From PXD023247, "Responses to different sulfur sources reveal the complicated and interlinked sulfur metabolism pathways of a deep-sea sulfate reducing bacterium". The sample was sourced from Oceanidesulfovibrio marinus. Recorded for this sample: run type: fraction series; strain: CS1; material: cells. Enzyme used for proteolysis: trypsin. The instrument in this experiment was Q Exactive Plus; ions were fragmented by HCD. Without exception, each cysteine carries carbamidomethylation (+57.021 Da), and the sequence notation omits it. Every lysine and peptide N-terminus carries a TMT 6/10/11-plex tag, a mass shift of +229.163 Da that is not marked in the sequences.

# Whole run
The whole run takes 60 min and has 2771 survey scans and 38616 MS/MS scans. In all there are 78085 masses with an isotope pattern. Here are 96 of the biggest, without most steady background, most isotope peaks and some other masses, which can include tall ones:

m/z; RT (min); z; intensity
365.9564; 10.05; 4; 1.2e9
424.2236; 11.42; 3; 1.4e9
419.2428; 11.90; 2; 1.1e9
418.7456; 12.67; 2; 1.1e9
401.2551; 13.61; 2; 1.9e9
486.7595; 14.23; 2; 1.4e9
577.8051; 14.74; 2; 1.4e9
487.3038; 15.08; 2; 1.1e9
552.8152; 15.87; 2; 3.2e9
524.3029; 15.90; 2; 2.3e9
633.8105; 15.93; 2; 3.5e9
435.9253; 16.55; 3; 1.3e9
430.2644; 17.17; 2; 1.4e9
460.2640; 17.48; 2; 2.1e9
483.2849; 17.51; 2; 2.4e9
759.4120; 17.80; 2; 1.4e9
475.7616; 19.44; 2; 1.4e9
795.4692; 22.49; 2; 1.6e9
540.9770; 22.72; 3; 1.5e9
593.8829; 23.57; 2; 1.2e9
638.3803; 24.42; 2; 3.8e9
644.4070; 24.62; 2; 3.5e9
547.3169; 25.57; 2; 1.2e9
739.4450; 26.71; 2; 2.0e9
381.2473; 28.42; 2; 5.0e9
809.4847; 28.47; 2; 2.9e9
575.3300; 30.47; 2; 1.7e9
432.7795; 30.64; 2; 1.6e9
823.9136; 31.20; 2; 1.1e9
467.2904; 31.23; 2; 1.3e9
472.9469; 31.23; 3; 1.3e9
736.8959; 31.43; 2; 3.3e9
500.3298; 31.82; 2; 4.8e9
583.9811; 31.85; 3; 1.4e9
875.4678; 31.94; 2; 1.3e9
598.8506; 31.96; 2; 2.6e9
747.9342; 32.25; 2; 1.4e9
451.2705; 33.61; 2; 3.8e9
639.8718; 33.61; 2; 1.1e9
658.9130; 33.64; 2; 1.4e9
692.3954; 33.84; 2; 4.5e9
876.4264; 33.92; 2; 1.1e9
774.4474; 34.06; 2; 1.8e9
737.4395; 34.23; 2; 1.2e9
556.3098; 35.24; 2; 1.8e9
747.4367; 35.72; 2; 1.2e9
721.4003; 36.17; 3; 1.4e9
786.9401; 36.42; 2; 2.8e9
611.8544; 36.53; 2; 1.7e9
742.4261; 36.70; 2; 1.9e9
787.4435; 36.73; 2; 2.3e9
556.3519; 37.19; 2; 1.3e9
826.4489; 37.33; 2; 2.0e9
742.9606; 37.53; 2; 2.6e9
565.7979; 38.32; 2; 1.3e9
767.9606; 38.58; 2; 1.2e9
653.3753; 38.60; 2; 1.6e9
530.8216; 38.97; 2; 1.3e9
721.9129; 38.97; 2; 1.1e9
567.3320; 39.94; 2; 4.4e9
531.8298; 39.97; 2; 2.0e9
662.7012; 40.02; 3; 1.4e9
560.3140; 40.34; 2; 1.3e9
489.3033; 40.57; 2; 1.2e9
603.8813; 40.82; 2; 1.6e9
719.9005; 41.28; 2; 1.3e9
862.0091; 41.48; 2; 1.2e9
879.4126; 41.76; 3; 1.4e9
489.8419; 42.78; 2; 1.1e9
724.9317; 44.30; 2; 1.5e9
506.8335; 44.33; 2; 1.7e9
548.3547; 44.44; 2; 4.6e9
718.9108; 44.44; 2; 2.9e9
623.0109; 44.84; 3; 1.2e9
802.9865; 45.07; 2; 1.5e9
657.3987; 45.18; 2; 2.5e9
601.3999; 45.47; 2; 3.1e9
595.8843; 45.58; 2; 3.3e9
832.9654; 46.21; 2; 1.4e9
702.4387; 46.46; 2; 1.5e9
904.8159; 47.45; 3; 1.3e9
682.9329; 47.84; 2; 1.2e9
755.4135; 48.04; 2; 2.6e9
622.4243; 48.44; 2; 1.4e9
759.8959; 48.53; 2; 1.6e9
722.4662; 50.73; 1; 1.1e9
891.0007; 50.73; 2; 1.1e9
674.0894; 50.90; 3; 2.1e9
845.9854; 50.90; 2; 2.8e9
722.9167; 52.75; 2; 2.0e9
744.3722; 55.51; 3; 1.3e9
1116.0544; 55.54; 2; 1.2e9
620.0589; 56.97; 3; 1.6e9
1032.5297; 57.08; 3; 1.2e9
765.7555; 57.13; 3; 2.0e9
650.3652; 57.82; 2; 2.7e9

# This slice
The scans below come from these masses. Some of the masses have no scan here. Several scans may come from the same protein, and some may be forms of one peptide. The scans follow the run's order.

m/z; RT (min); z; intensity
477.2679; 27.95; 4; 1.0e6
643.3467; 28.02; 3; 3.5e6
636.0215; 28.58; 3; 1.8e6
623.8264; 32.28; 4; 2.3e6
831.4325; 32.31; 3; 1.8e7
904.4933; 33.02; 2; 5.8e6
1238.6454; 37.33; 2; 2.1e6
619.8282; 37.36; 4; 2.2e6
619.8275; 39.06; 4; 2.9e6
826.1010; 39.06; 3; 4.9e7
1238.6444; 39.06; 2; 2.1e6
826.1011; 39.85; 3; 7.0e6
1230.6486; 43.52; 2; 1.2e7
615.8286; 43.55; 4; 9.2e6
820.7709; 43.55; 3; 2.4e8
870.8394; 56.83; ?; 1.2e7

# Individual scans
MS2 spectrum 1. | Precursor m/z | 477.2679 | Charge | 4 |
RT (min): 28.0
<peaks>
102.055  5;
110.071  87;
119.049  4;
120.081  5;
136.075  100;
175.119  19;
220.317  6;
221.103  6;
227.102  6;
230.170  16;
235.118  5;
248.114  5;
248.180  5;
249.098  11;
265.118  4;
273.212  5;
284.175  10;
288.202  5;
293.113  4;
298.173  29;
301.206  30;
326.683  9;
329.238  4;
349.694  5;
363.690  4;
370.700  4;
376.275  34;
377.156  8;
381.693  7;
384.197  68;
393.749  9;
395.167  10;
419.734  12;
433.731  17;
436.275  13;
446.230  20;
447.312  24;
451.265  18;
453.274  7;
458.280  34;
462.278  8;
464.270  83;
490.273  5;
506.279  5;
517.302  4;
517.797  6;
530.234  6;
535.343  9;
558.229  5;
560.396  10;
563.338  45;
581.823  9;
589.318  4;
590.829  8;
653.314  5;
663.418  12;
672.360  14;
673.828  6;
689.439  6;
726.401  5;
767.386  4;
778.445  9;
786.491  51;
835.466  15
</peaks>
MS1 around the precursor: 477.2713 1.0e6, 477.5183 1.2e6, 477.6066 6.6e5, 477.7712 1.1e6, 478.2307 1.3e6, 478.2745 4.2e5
Call: AYVYEQHPELAK
Match probability: 0.99
Competing matches: -
From: Uncharacterized protein (DQK91_02315, A0A6P1ZLU3)
Assignments:
  376.275 y1
  447.312 y2
  560.396 y3
  689.439 y4
  786.491 y5
  393.749 y5(2+)
  462.278 y6(2+)
  590.829 y8(2+)
  672.360 y9(2+)
  301.206 b1
  464.270 b2
  563.338 b3
  726.401 b4
  673.828 b9(2+)
  453.274 y6-H2O(2+)
  517.302 y7-H2O(2+)
  517.797 y7-NH3(2+)
  581.823 y8-H2O(2+)
  273.212 a1
  436.275 a2
  535.343 a3
  227.102 internal-PE
  235.118 internal-HP
  265.118 internal-YE-CO
  293.113 internal-YE
  377.156 internal-EQH-H2O
  395.167 internal-EQH
  558.229 internal-YEQH
  102.055 imm. E
  110.071 imm. H
  136.075 imm. Y
  230.170 whole tag

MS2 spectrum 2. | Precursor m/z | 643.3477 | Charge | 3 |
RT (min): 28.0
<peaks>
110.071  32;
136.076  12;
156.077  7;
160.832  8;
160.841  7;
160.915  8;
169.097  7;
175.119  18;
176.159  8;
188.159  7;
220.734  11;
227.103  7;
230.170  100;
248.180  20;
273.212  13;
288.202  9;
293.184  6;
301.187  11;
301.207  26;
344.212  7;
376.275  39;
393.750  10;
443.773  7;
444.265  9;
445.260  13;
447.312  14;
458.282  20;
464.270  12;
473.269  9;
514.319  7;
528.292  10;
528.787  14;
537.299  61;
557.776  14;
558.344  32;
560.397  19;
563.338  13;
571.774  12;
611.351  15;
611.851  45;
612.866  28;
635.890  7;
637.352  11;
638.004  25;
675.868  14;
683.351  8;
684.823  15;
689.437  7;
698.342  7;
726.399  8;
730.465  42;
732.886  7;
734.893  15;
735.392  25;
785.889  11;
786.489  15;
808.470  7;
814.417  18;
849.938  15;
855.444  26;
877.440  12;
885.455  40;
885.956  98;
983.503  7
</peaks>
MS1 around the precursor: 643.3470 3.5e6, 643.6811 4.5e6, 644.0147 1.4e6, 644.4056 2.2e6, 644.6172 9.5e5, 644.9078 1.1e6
Call: no peptide assigned

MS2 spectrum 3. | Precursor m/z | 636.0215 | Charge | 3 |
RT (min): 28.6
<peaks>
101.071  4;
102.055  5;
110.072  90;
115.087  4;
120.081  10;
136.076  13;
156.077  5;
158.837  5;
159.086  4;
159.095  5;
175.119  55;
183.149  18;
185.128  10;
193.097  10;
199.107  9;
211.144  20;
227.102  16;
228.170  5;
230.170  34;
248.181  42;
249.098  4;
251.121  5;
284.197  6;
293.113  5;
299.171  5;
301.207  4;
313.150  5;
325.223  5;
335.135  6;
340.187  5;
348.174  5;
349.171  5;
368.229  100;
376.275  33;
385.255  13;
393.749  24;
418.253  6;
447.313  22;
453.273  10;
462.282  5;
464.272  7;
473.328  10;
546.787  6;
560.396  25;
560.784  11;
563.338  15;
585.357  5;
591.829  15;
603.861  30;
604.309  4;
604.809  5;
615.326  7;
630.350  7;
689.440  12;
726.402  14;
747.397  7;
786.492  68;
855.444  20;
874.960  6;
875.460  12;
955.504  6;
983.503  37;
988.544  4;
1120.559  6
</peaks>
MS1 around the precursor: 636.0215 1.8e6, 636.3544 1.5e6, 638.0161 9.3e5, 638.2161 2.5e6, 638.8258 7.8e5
The same neutral mass as scan 1, in a different charge state. Shared peaks include that scan's b4, y1, y2, y3, y4, y5, y5(2+) and y6(2+).
Call: AYVYEQHPELAK
Match probability: 0.99
Competing matches: -
From: Uncharacterized protein (DQK91_02315, A0A6P1ZLU3)
Assignments:
  376.275 y1
  447.313 y2
  560.396 y3
  689.440 y4
  786.492 y5
  393.749 y5(2+)
  462.282 y6(2+)
  301.207 b1
  464.272 b2
  563.338 b3
  726.402 b4
  855.444 b5
  983.503 b6
  1120.559 b7
  560.784 b7(2+)
  453.273 y6-H2O(2+)
  955.504 a6
  630.350 parent-NH3(3+)
  185.128 internal-LA
  199.107 internal-PE-CO
  227.102 internal-PE
  293.113 internal-YE
  340.187 internal-PEL
  101.071 imm. Q
  102.055 imm. E
  110.072 imm. H
  136.076 imm. Y
  230.170 whole tag

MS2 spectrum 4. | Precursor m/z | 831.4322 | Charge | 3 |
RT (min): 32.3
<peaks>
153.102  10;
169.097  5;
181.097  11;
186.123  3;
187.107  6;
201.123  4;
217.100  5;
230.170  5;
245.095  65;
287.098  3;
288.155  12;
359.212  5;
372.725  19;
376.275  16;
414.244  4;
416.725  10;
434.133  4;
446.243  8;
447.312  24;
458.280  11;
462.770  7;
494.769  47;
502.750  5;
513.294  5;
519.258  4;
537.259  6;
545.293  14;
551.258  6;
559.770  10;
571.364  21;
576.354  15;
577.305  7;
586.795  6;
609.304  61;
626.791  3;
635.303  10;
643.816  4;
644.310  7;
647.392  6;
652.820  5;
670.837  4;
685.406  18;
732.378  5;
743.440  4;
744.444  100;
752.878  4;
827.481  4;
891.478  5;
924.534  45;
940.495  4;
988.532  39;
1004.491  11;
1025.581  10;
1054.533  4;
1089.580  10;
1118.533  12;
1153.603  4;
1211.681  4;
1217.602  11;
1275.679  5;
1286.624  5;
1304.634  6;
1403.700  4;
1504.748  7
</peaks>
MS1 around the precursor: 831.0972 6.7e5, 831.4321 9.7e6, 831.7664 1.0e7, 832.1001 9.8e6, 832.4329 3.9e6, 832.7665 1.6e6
Call: EVLNM(+15.99)GDNVSVTPM(+15.99)PAEAK
Match probability: 0.99
Competing matches: -
From: Uncharacterized protein (DQK91_02315, A0A6P1ZLU3)
Assignments:
  376.275 y1
  447.312 y2
  576.354 y3
  647.392 y4
  744.444 y5
  372.725 y5(2+)
  891.478 y6
  446.243 y6(2+)
  988.532 y7
  494.769 y7(2+)
  1089.580 y8
  545.293 y8(2+)
  1275.679 y10
  359.212 b1
  458.280 b2
  571.364 b3
  685.406 b4
  1004.491 b7
  1118.533 b8
  1217.602 b9
  1304.634 b10
  1403.700 b11
  1504.748 b12
  827.481 y6-CH4SO
  414.244 y6-CH4SO(2+)
  924.534 y7-CH4SO
  462.770 y7-CH4SO(2+)
  1025.581 y8-CH4SO
  513.294 y8-CH4SO(2+)
  1211.681 y10-CH4SO
  940.495 b7-CH4SO
  1054.533 b8-CH4SO
  1153.603 b9-CH4SO
  1286.624 b10-H2O
  169.097 internal-PA
  187.107 internal-VS
  201.123 internal-VT
  217.100 internal-PM(+15.99)-CO
  245.095 internal-PM(+15.99)
  287.098 internal-GDN
  288.155 internal-SVT
  434.133 internal-NM(+15.99)GD
  230.170 whole tag

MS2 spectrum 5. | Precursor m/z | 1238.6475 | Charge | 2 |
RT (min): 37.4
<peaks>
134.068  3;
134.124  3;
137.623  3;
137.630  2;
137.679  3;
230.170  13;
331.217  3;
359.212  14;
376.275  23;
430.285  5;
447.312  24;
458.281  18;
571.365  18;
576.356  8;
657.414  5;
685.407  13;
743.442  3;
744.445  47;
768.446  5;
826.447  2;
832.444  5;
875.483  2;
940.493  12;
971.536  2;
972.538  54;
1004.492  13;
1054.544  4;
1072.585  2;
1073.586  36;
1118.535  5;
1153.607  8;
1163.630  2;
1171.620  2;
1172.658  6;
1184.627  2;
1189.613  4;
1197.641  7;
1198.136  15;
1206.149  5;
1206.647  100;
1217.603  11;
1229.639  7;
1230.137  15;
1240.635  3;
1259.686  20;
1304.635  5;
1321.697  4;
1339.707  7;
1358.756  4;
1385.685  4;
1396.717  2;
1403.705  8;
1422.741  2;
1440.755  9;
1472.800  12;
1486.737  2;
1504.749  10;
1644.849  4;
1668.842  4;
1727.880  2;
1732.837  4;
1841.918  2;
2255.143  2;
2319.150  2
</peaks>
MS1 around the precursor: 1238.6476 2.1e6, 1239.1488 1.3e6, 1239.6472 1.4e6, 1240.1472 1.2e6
Compared with scan 4, the neutral mass is about 15.99 Da lighter. The peaks in common include scan 4's b9, b10, b11, b12, y1, y2, y3 and y5. Shifted by that mass: scan 4's y6 to 875.483, y7 to 972.538, y8 to 1073.586, y10 to 1259.686.
Call: EVLNM(+15.99)GDNVSVTPMPAEAK
Match probability: 0.99
Competing matches: -
From: Uncharacterized protein (DQK91_02315, A0A6P1ZLU3)
Assignments:
  376.275 y1
  447.312 y2
  576.356 y3
  744.445 y5
  875.483 y6
  972.538 y7
  1073.586 y8
  1172.658 y9
  1259.686 y10
  1358.756 y11
  1472.800 y12
  1644.849 y14
  359.212 b1
  458.281 b2
  571.365 b3
  685.407 b4
  832.444 b5
  1004.492 b7
  1118.535 b8
  1217.603 b9
  1304.635 b10
  1403.705 b11
  1504.749 b12
  1732.837 b14
  1727.880 y15-CH4SO
  1841.918 y16-CH4SO
  768.446 b5-CH4SO
  940.493 b7-CH4SO
  1153.607 b9-CH4SO
  1240.635 b10-CH4SO
  1339.707 b11-CH4SO
  1385.685 b11-H2O
  1440.755 b12-CH4SO
  1486.737 b12-H2O
  1668.842 b14-CH4SO
  331.217 a1
  430.285 a2
  657.414 a4
  1189.613 a9
  1206.647 parent-CH4SO(2+)
  1229.639 parent-H2O(2+)
  1230.137 parent-NH3(2+)
  230.170 whole tag

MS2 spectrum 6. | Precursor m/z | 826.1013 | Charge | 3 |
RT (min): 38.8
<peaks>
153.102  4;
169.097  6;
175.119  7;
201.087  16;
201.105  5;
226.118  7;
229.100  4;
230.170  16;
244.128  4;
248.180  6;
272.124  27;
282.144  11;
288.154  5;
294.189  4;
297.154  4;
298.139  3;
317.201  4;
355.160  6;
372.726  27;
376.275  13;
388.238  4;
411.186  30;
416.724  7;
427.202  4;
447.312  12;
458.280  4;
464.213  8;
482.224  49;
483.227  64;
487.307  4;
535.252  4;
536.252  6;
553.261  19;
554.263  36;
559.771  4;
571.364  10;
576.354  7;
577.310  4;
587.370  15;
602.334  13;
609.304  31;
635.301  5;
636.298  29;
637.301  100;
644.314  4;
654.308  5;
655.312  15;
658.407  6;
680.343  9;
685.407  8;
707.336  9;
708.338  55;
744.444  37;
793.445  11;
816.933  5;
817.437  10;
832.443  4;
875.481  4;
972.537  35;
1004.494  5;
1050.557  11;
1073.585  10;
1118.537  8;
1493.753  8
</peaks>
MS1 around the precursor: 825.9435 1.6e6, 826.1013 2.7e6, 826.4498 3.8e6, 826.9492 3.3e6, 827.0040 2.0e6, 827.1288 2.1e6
The same neutral mass as scan 5, at another charge. Recurring here: scan 5's b8, y1, y2, y3, y5, y6, y7 and y8.
Call: EVLNM(+15.99)GDNVSVTPMPAEAK
Match probability: 0.99
Competing matches: -
From: Uncharacterized protein (DQK91_02315, A0A6P1ZLU3)
Assignments:
  376.275 y1
  447.312 y2
  576.354 y3
  744.444 y5
  372.726 y5(2+)
  875.481 y6
  972.537 y7
  1073.585 y8
  458.280 b2
  571.364 b3
  685.407 b4
  832.443 b5
  1004.494 b7
  1118.537 b8
  272.124 internal-AEA
  288.154 internal-SVT
  298.139 internal-PAE
  427.202 internal-TPMP
  230.170 whole tag

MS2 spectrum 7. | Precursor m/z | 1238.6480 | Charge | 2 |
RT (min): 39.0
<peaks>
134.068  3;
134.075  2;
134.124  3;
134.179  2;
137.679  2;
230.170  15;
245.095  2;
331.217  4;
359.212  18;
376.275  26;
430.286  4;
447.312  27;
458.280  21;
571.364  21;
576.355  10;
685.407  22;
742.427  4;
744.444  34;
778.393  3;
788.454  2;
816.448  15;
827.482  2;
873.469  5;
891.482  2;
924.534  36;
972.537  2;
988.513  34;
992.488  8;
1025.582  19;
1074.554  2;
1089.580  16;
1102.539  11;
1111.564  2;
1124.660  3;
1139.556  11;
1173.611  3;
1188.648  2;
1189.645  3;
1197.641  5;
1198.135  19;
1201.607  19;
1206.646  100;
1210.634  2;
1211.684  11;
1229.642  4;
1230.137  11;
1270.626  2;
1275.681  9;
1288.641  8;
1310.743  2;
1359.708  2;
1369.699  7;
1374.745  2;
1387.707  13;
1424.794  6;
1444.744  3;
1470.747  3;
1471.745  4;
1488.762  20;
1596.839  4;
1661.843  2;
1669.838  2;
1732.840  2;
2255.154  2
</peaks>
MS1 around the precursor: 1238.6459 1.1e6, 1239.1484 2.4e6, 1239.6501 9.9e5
The same neutral mass as scan 6, at another charge and at about the same time. A modification may sit on another residue here, which would move the fragments between the two sites. Recurring here: scan 6's b2, b3, b4, y1, y2, y3 and y5.
Call: EVLNMGDNVSVTPM(+15.99)PAEAK
Match probability: 0.99
Competing matches: -
From: Uncharacterized protein (DQK91_02315, A0A6P1ZLU3)
Assignments:
  376.275 y1
  447.312 y2
  576.355 y3
  744.444 y5
  891.482 y6
  1089.580 y8
  1188.648 y9
  1275.681 y10
  1374.745 y11
  359.212 b1
  458.280 b2
  571.364 b3
  685.407 b4
  816.448 b5
  873.469 b6
  1102.539 b8
  1201.607 b9
  1288.641 b10
  1387.707 b11
  1488.762 b12
  1732.840 b14
  827.482 y6-CH4SO
  924.534 y7-CH4SO
  1025.582 y8-CH4SO
  1211.684 y10-CH4SO
  1310.743 y11-CH4SO
  1424.794 y12-CH4SO
  1596.839 y14-CH4SO
  1270.626 b10-H2O
  1369.699 b11-H2O
  1470.747 b12-H2O
  331.217 a1
  430.286 a2
  788.454 a5
  1173.611 a9
  1359.708 a11
  1206.646 parent-CH4SO(2+)
  1229.642 parent-H2O(2+)
  1230.137 parent-NH3(2+)
  245.095 internal-PM(+15.99)
  230.170 whole tag
  1189.645 y9 iso1
  1471.745 b12-H2O iso1

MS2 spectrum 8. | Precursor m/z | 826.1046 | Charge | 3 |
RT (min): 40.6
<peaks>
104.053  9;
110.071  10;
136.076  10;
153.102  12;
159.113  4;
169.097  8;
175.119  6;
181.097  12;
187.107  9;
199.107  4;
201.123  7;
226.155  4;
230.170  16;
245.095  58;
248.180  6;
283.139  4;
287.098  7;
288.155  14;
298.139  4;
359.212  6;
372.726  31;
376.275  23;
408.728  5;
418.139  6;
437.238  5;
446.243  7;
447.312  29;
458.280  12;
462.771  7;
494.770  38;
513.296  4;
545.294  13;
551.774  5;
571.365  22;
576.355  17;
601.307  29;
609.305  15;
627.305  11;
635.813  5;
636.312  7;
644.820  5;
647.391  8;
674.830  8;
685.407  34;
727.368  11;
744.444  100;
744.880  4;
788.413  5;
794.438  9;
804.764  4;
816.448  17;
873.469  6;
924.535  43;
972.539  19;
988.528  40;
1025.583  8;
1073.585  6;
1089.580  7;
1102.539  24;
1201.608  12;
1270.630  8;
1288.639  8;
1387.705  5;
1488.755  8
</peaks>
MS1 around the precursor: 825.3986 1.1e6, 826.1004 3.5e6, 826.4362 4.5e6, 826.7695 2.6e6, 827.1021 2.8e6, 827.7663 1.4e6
Same precursor as scan 6, but 2 min later. A modification may sit on another residue here, which would move the fragments between the two sites. Shared peaks include that scan's b2, b3, b4, y1, y2, y3, y5 and y5(2+).
Call: EVLNMGDNVSVTPM(+15.99)PAEAK
Match probability: 0.90
Competing matches: -
From: Uncharacterized protein (DQK91_02315, A0A6P1ZLU3)
Assignments:
  376.275 y1
  447.312 y2
  576.355 y3
  647.391 y4
  744.444 y5
  372.726 y5(2+)
  446.243 y6(2+)
  988.528 y7
  494.770 y7(2+)
  1089.580 y8
  545.294 y8(2+)
  359.212 b1
  458.280 b2
  571.365 b3
  685.407 b4
  816.448 b5
  873.469 b6
  1102.539 b8
  1201.608 b9
  1288.639 b10
  1387.705 b11
  1488.755 b12
  437.238 y6-H2O(2+)
  924.535 y7-CH4SO
  462.771 y7-CH4SO(2+)
  1025.583 y8-CH4SO
  513.296 y8-CH4SO(2+)
  1270.630 b10-H2O
  804.764 parent-CH4SO(3+)
  159.113 internal-VS-CO
  169.097 internal-PA
  181.097 internal-TP-H2O
  187.107 internal-VS
  199.107 internal-TP
  201.123 internal-VT
  245.095 internal-PM(+15.99)
  287.098 internal-GDN
  288.155 internal-SVT
  298.139 internal-PAE
  418.139 internal-NMGD
  104.053 imm. M
  230.170 whole tag

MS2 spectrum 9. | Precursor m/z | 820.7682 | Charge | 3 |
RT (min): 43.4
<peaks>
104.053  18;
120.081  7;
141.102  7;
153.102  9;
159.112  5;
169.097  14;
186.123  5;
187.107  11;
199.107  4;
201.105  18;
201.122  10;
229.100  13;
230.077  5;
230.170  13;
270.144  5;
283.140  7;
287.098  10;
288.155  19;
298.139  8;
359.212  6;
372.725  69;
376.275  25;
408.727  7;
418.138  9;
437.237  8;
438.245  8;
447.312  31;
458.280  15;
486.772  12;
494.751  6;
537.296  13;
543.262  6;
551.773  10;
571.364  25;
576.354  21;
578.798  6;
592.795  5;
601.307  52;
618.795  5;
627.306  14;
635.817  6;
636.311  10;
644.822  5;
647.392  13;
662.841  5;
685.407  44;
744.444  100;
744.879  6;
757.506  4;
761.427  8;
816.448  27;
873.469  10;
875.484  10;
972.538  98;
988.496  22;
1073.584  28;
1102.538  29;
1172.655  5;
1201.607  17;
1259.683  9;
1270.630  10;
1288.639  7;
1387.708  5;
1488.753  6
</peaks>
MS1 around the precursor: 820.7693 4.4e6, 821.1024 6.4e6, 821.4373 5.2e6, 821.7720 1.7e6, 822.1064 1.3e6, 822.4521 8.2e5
Relative to scan 5, this peptide measures about 16.00 Da lighter. The peaks in common include scan 5's y2, y3, y5, y6, y7, y8, y9 and y10. Moved by the same mass: that scan's b5 to 816.448, b7 to 988.496, b8 to 1102.538, b9 to 1201.607, b10 to 1288.639.
Call: EVLNMGDNVSVTPMPAEAK
Match probability: 0.99
Competing matches: -
From: Uncharacterized protein (DQK91_02315, A0A6P1ZLU3)
Assignments:
  376.275 y1
  447.312 y2
  576.354 y3
  647.392 y4
  744.444 y5
  372.725 y5(2+)
  875.484 y6
  438.245 y6(2+)
  972.538 y7
  486.772 y7(2+)
  1073.584 y8
  537.296 y8(2+)
  1172.655 y9
  1259.683 y10
  359.212 b1
  458.280 b2
  571.364 b3
  685.407 b4
  816.448 b5
  873.469 b6
  988.496 b7
  1102.538 b8
  1201.607 b9
  1288.639 b10
  1387.708 b11
  1488.753 b12
  1270.630 b10-H2O
  141.102 internal-PA-CO
  159.112 internal-VS-CO
  169.097 internal-PA
  187.107 internal-VS
  199.107 internal-TP
  201.105 internal-PM-CO
  201.122 internal-VT
  229.100 internal-PM
  230.077 internal-DN
  270.144 internal-SVT-H2O
  287.098 internal-GDN
  288.155 internal-SVT
  298.139 internal-PAE
  418.138 internal-NMGD
  104.053 imm. M
  230.170 whole tag

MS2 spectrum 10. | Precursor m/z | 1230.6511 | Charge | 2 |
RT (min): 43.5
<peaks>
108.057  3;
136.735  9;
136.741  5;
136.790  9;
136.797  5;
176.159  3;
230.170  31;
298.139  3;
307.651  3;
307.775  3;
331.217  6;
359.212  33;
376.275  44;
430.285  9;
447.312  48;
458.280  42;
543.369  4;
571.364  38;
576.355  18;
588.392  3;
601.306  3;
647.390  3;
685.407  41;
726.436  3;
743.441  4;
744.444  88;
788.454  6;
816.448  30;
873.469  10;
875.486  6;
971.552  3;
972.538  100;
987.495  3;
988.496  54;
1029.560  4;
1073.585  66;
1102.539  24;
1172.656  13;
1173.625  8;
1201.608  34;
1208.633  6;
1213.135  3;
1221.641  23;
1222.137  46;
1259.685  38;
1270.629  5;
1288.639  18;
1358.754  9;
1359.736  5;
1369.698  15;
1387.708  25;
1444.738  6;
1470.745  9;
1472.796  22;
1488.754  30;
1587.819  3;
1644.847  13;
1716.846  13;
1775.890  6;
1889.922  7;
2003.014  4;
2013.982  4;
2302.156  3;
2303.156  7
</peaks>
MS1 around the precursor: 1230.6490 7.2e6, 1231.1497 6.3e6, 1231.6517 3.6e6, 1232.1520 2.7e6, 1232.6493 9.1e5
The same neutral mass as scan 9, in a different charge state and at about the same time. Recurring here: that scan's y3, y4, y5, y6, y7, y8, y9 and y10.
Call: EVLNMGDNVSVTPMPAEAK
Match probability: 0.99
Competing matches: -
From: Uncharacterized protein (DQK91_02315, A0A6P1ZLU3)
Assignments:
  376.275 y1
  447.312 y2
  576.355 y3
  647.390 y4
  744.444 y5
  875.486 y6
  972.538 y7
  1073.585 y8
  1172.656 y9
  1259.685 y10
  1358.754 y11
  1472.796 y12
  1587.819 y13
  1644.847 y14
  1775.890 y15
  1889.922 y16
  2003.014 y17
  359.212 b1
  458.280 b2
  571.364 b3
  685.407 b4
  816.448 b5
  873.469 b6
  988.496 b7
  1102.539 b8
  1201.608 b9
  1288.639 b10
  1387.708 b11
  1488.754 b12
  1716.846 b14
  2013.982 b17
  726.436 y5-H2O
  1270.629 b10-H2O
  1369.698 b11-H2O
  1470.745 b12-H2O
  331.217 a1
  430.285 a2
  543.369 a3
  788.454 a5
  1221.641 parent-H2O(2+)
  1222.137 parent-NH3(2+)
  298.139 internal-PAE
  230.170 whole tag

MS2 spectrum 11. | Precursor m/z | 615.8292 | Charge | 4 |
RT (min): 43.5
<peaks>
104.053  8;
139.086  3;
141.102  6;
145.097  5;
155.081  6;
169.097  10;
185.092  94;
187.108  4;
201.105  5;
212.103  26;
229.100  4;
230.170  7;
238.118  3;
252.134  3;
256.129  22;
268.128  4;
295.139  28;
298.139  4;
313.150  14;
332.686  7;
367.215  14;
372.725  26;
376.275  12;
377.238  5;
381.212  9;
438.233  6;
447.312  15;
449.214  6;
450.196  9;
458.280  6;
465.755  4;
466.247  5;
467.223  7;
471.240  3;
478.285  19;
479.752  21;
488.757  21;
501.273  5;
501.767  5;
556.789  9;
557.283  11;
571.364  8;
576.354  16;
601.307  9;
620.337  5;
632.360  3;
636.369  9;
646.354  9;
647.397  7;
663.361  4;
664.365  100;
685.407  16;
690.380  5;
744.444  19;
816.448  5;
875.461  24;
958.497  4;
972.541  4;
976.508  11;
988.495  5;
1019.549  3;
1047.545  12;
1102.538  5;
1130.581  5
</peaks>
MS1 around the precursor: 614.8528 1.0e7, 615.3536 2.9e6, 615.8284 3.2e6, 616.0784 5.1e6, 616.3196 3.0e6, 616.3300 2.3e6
The same neutral mass as scan 10, in a different charge state and at about the same time. The peaks in common include scan 10's b7, b8, y1, y2, y3, y4, y5 and y7.
Call: EVLNMGDNVSVTPMPAEAK
Match probability: 0.99
Competing matches: -
From: Uncharacterized protein (DQK91_02315, A0A6P1ZLU3)
Assignments:
  376.275 y1
  447.312 y2
  576.354 y3
  647.397 y4
  744.444 y5
  372.725 y5(2+)
  972.541 y7
  458.280 b2
  571.364 b3
  685.407 b4
  816.448 b5
  988.495 b7
  1102.538 b8
  104.053 imm. M
  230.170 whole tag

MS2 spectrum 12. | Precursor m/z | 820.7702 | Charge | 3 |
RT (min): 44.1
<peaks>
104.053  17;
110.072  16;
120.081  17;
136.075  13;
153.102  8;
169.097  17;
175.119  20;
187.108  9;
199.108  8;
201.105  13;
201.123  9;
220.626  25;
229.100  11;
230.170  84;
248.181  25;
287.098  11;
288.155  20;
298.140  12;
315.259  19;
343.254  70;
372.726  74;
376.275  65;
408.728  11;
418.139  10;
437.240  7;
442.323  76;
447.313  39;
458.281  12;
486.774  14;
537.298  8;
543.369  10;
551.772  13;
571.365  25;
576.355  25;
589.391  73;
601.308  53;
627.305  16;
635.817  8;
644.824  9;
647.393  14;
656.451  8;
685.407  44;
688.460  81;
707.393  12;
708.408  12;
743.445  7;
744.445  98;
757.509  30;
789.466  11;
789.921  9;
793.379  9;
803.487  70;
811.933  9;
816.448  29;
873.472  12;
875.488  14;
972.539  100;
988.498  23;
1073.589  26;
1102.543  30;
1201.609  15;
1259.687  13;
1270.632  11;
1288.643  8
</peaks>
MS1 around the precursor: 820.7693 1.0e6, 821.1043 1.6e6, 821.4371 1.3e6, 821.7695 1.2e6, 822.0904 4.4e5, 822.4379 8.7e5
The same neutral mass as scan 11, in a different charge state. Shared peaks include scan 11's b8, y1, y2, y3, y4, y5, y5(2+) and y7.
Call: EVLNMGDNVSVTPMPAEAK
Match probability: 0.99
Competing matches: -
From: Uncharacterized protein (DQK91_02315, A0A6P1ZLU3)
Assignments:
  376.275 y1
  447.313 y2
  576.355 y3
  647.393 y4
  744.445 y5
  372.726 y5(2+)
  875.488 y6
  972.539 y7
  486.774 y7(2+)
  1073.589 y8
  537.298 y8(2+)
  1259.687 y10
  458.281 b2
  571.365 b3
  685.407 b4
  816.448 b5
  873.472 b6
  988.498 b7
  1102.543 b8
  1201.609 b9
  1288.643 b10
  1270.632 b10-H2O
  543.369 a3
  169.097 internal-PA
  187.108 internal-VS
  199.108 internal-TP
  201.105 internal-PM-CO
  201.123 internal-VT
  229.100 internal-PM
  287.098 internal-GDN
  288.155 internal-SVT
  298.140 internal-PAE
  418.139 internal-NMGD
  104.053 imm. M
  230.170 whole tag

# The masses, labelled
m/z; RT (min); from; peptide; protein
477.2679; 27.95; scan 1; AYVYEQHPELAK; Uncharacterized protein (A0A6P1ZLU3)
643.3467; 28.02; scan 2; unknown; -
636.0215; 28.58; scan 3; AYVYEQHPELAK; Uncharacterized protein (A0A6P1ZLU3)
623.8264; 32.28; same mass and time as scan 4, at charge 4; EVLNM(+15.99)GDNVSVTPM(+15.99)PAEAK; Uncharacterized protein (A0A6P1ZLU3)
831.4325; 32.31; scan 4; EVLNM(+15.99)GDNVSVTPM(+15.99)PAEAK; Uncharacterized protein (A0A6P1ZLU3)
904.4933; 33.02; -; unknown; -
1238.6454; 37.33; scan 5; EVLNM(+15.99)GDNVSVTPMPAEAK; Uncharacterized protein (A0A6P1ZLU3)
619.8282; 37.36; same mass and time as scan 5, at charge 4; EVLNM(+15.99)GDNVSVTPMPAEAK; Uncharacterized protein (A0A6P1ZLU3)
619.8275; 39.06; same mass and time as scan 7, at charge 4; EVLNMGDNVSVTPM(+15.99)PAEAK; Uncharacterized protein (A0A6P1ZLU3)
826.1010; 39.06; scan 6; EVLNM(+15.99)GDNVSVTPMPAEAK; Uncharacterized protein (A0A6P1ZLU3)
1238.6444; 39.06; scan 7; EVLNMGDNVSVTPM(+15.99)PAEAK; Uncharacterized protein (A0A6P1ZLU3)
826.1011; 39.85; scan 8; EVLNMGDNVSVTPM(+15.99)PAEAK; Uncharacterized protein (A0A6P1ZLU3)
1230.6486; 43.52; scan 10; EVLNMGDNVSVTPMPAEAK; Uncharacterized protein (A0A6P1ZLU3)
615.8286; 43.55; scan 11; EVLNMGDNVSVTPMPAEAK; Uncharacterized protein (A0A6P1ZLU3)
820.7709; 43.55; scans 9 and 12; EVLNMGDNVSVTPMPAEAK; Uncharacterized protein (A0A6P1ZLU3)
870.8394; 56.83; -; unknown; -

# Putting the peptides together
- Scans 1, 3, 4, 5, 6, 7, 8, 9, 10, 11 and 12: 2 peptides of Uncharacterized protein (DQK91_02315, A0A6P1ZLU3). These scans cover residues 55-66 and 71-89 of its 227 residues.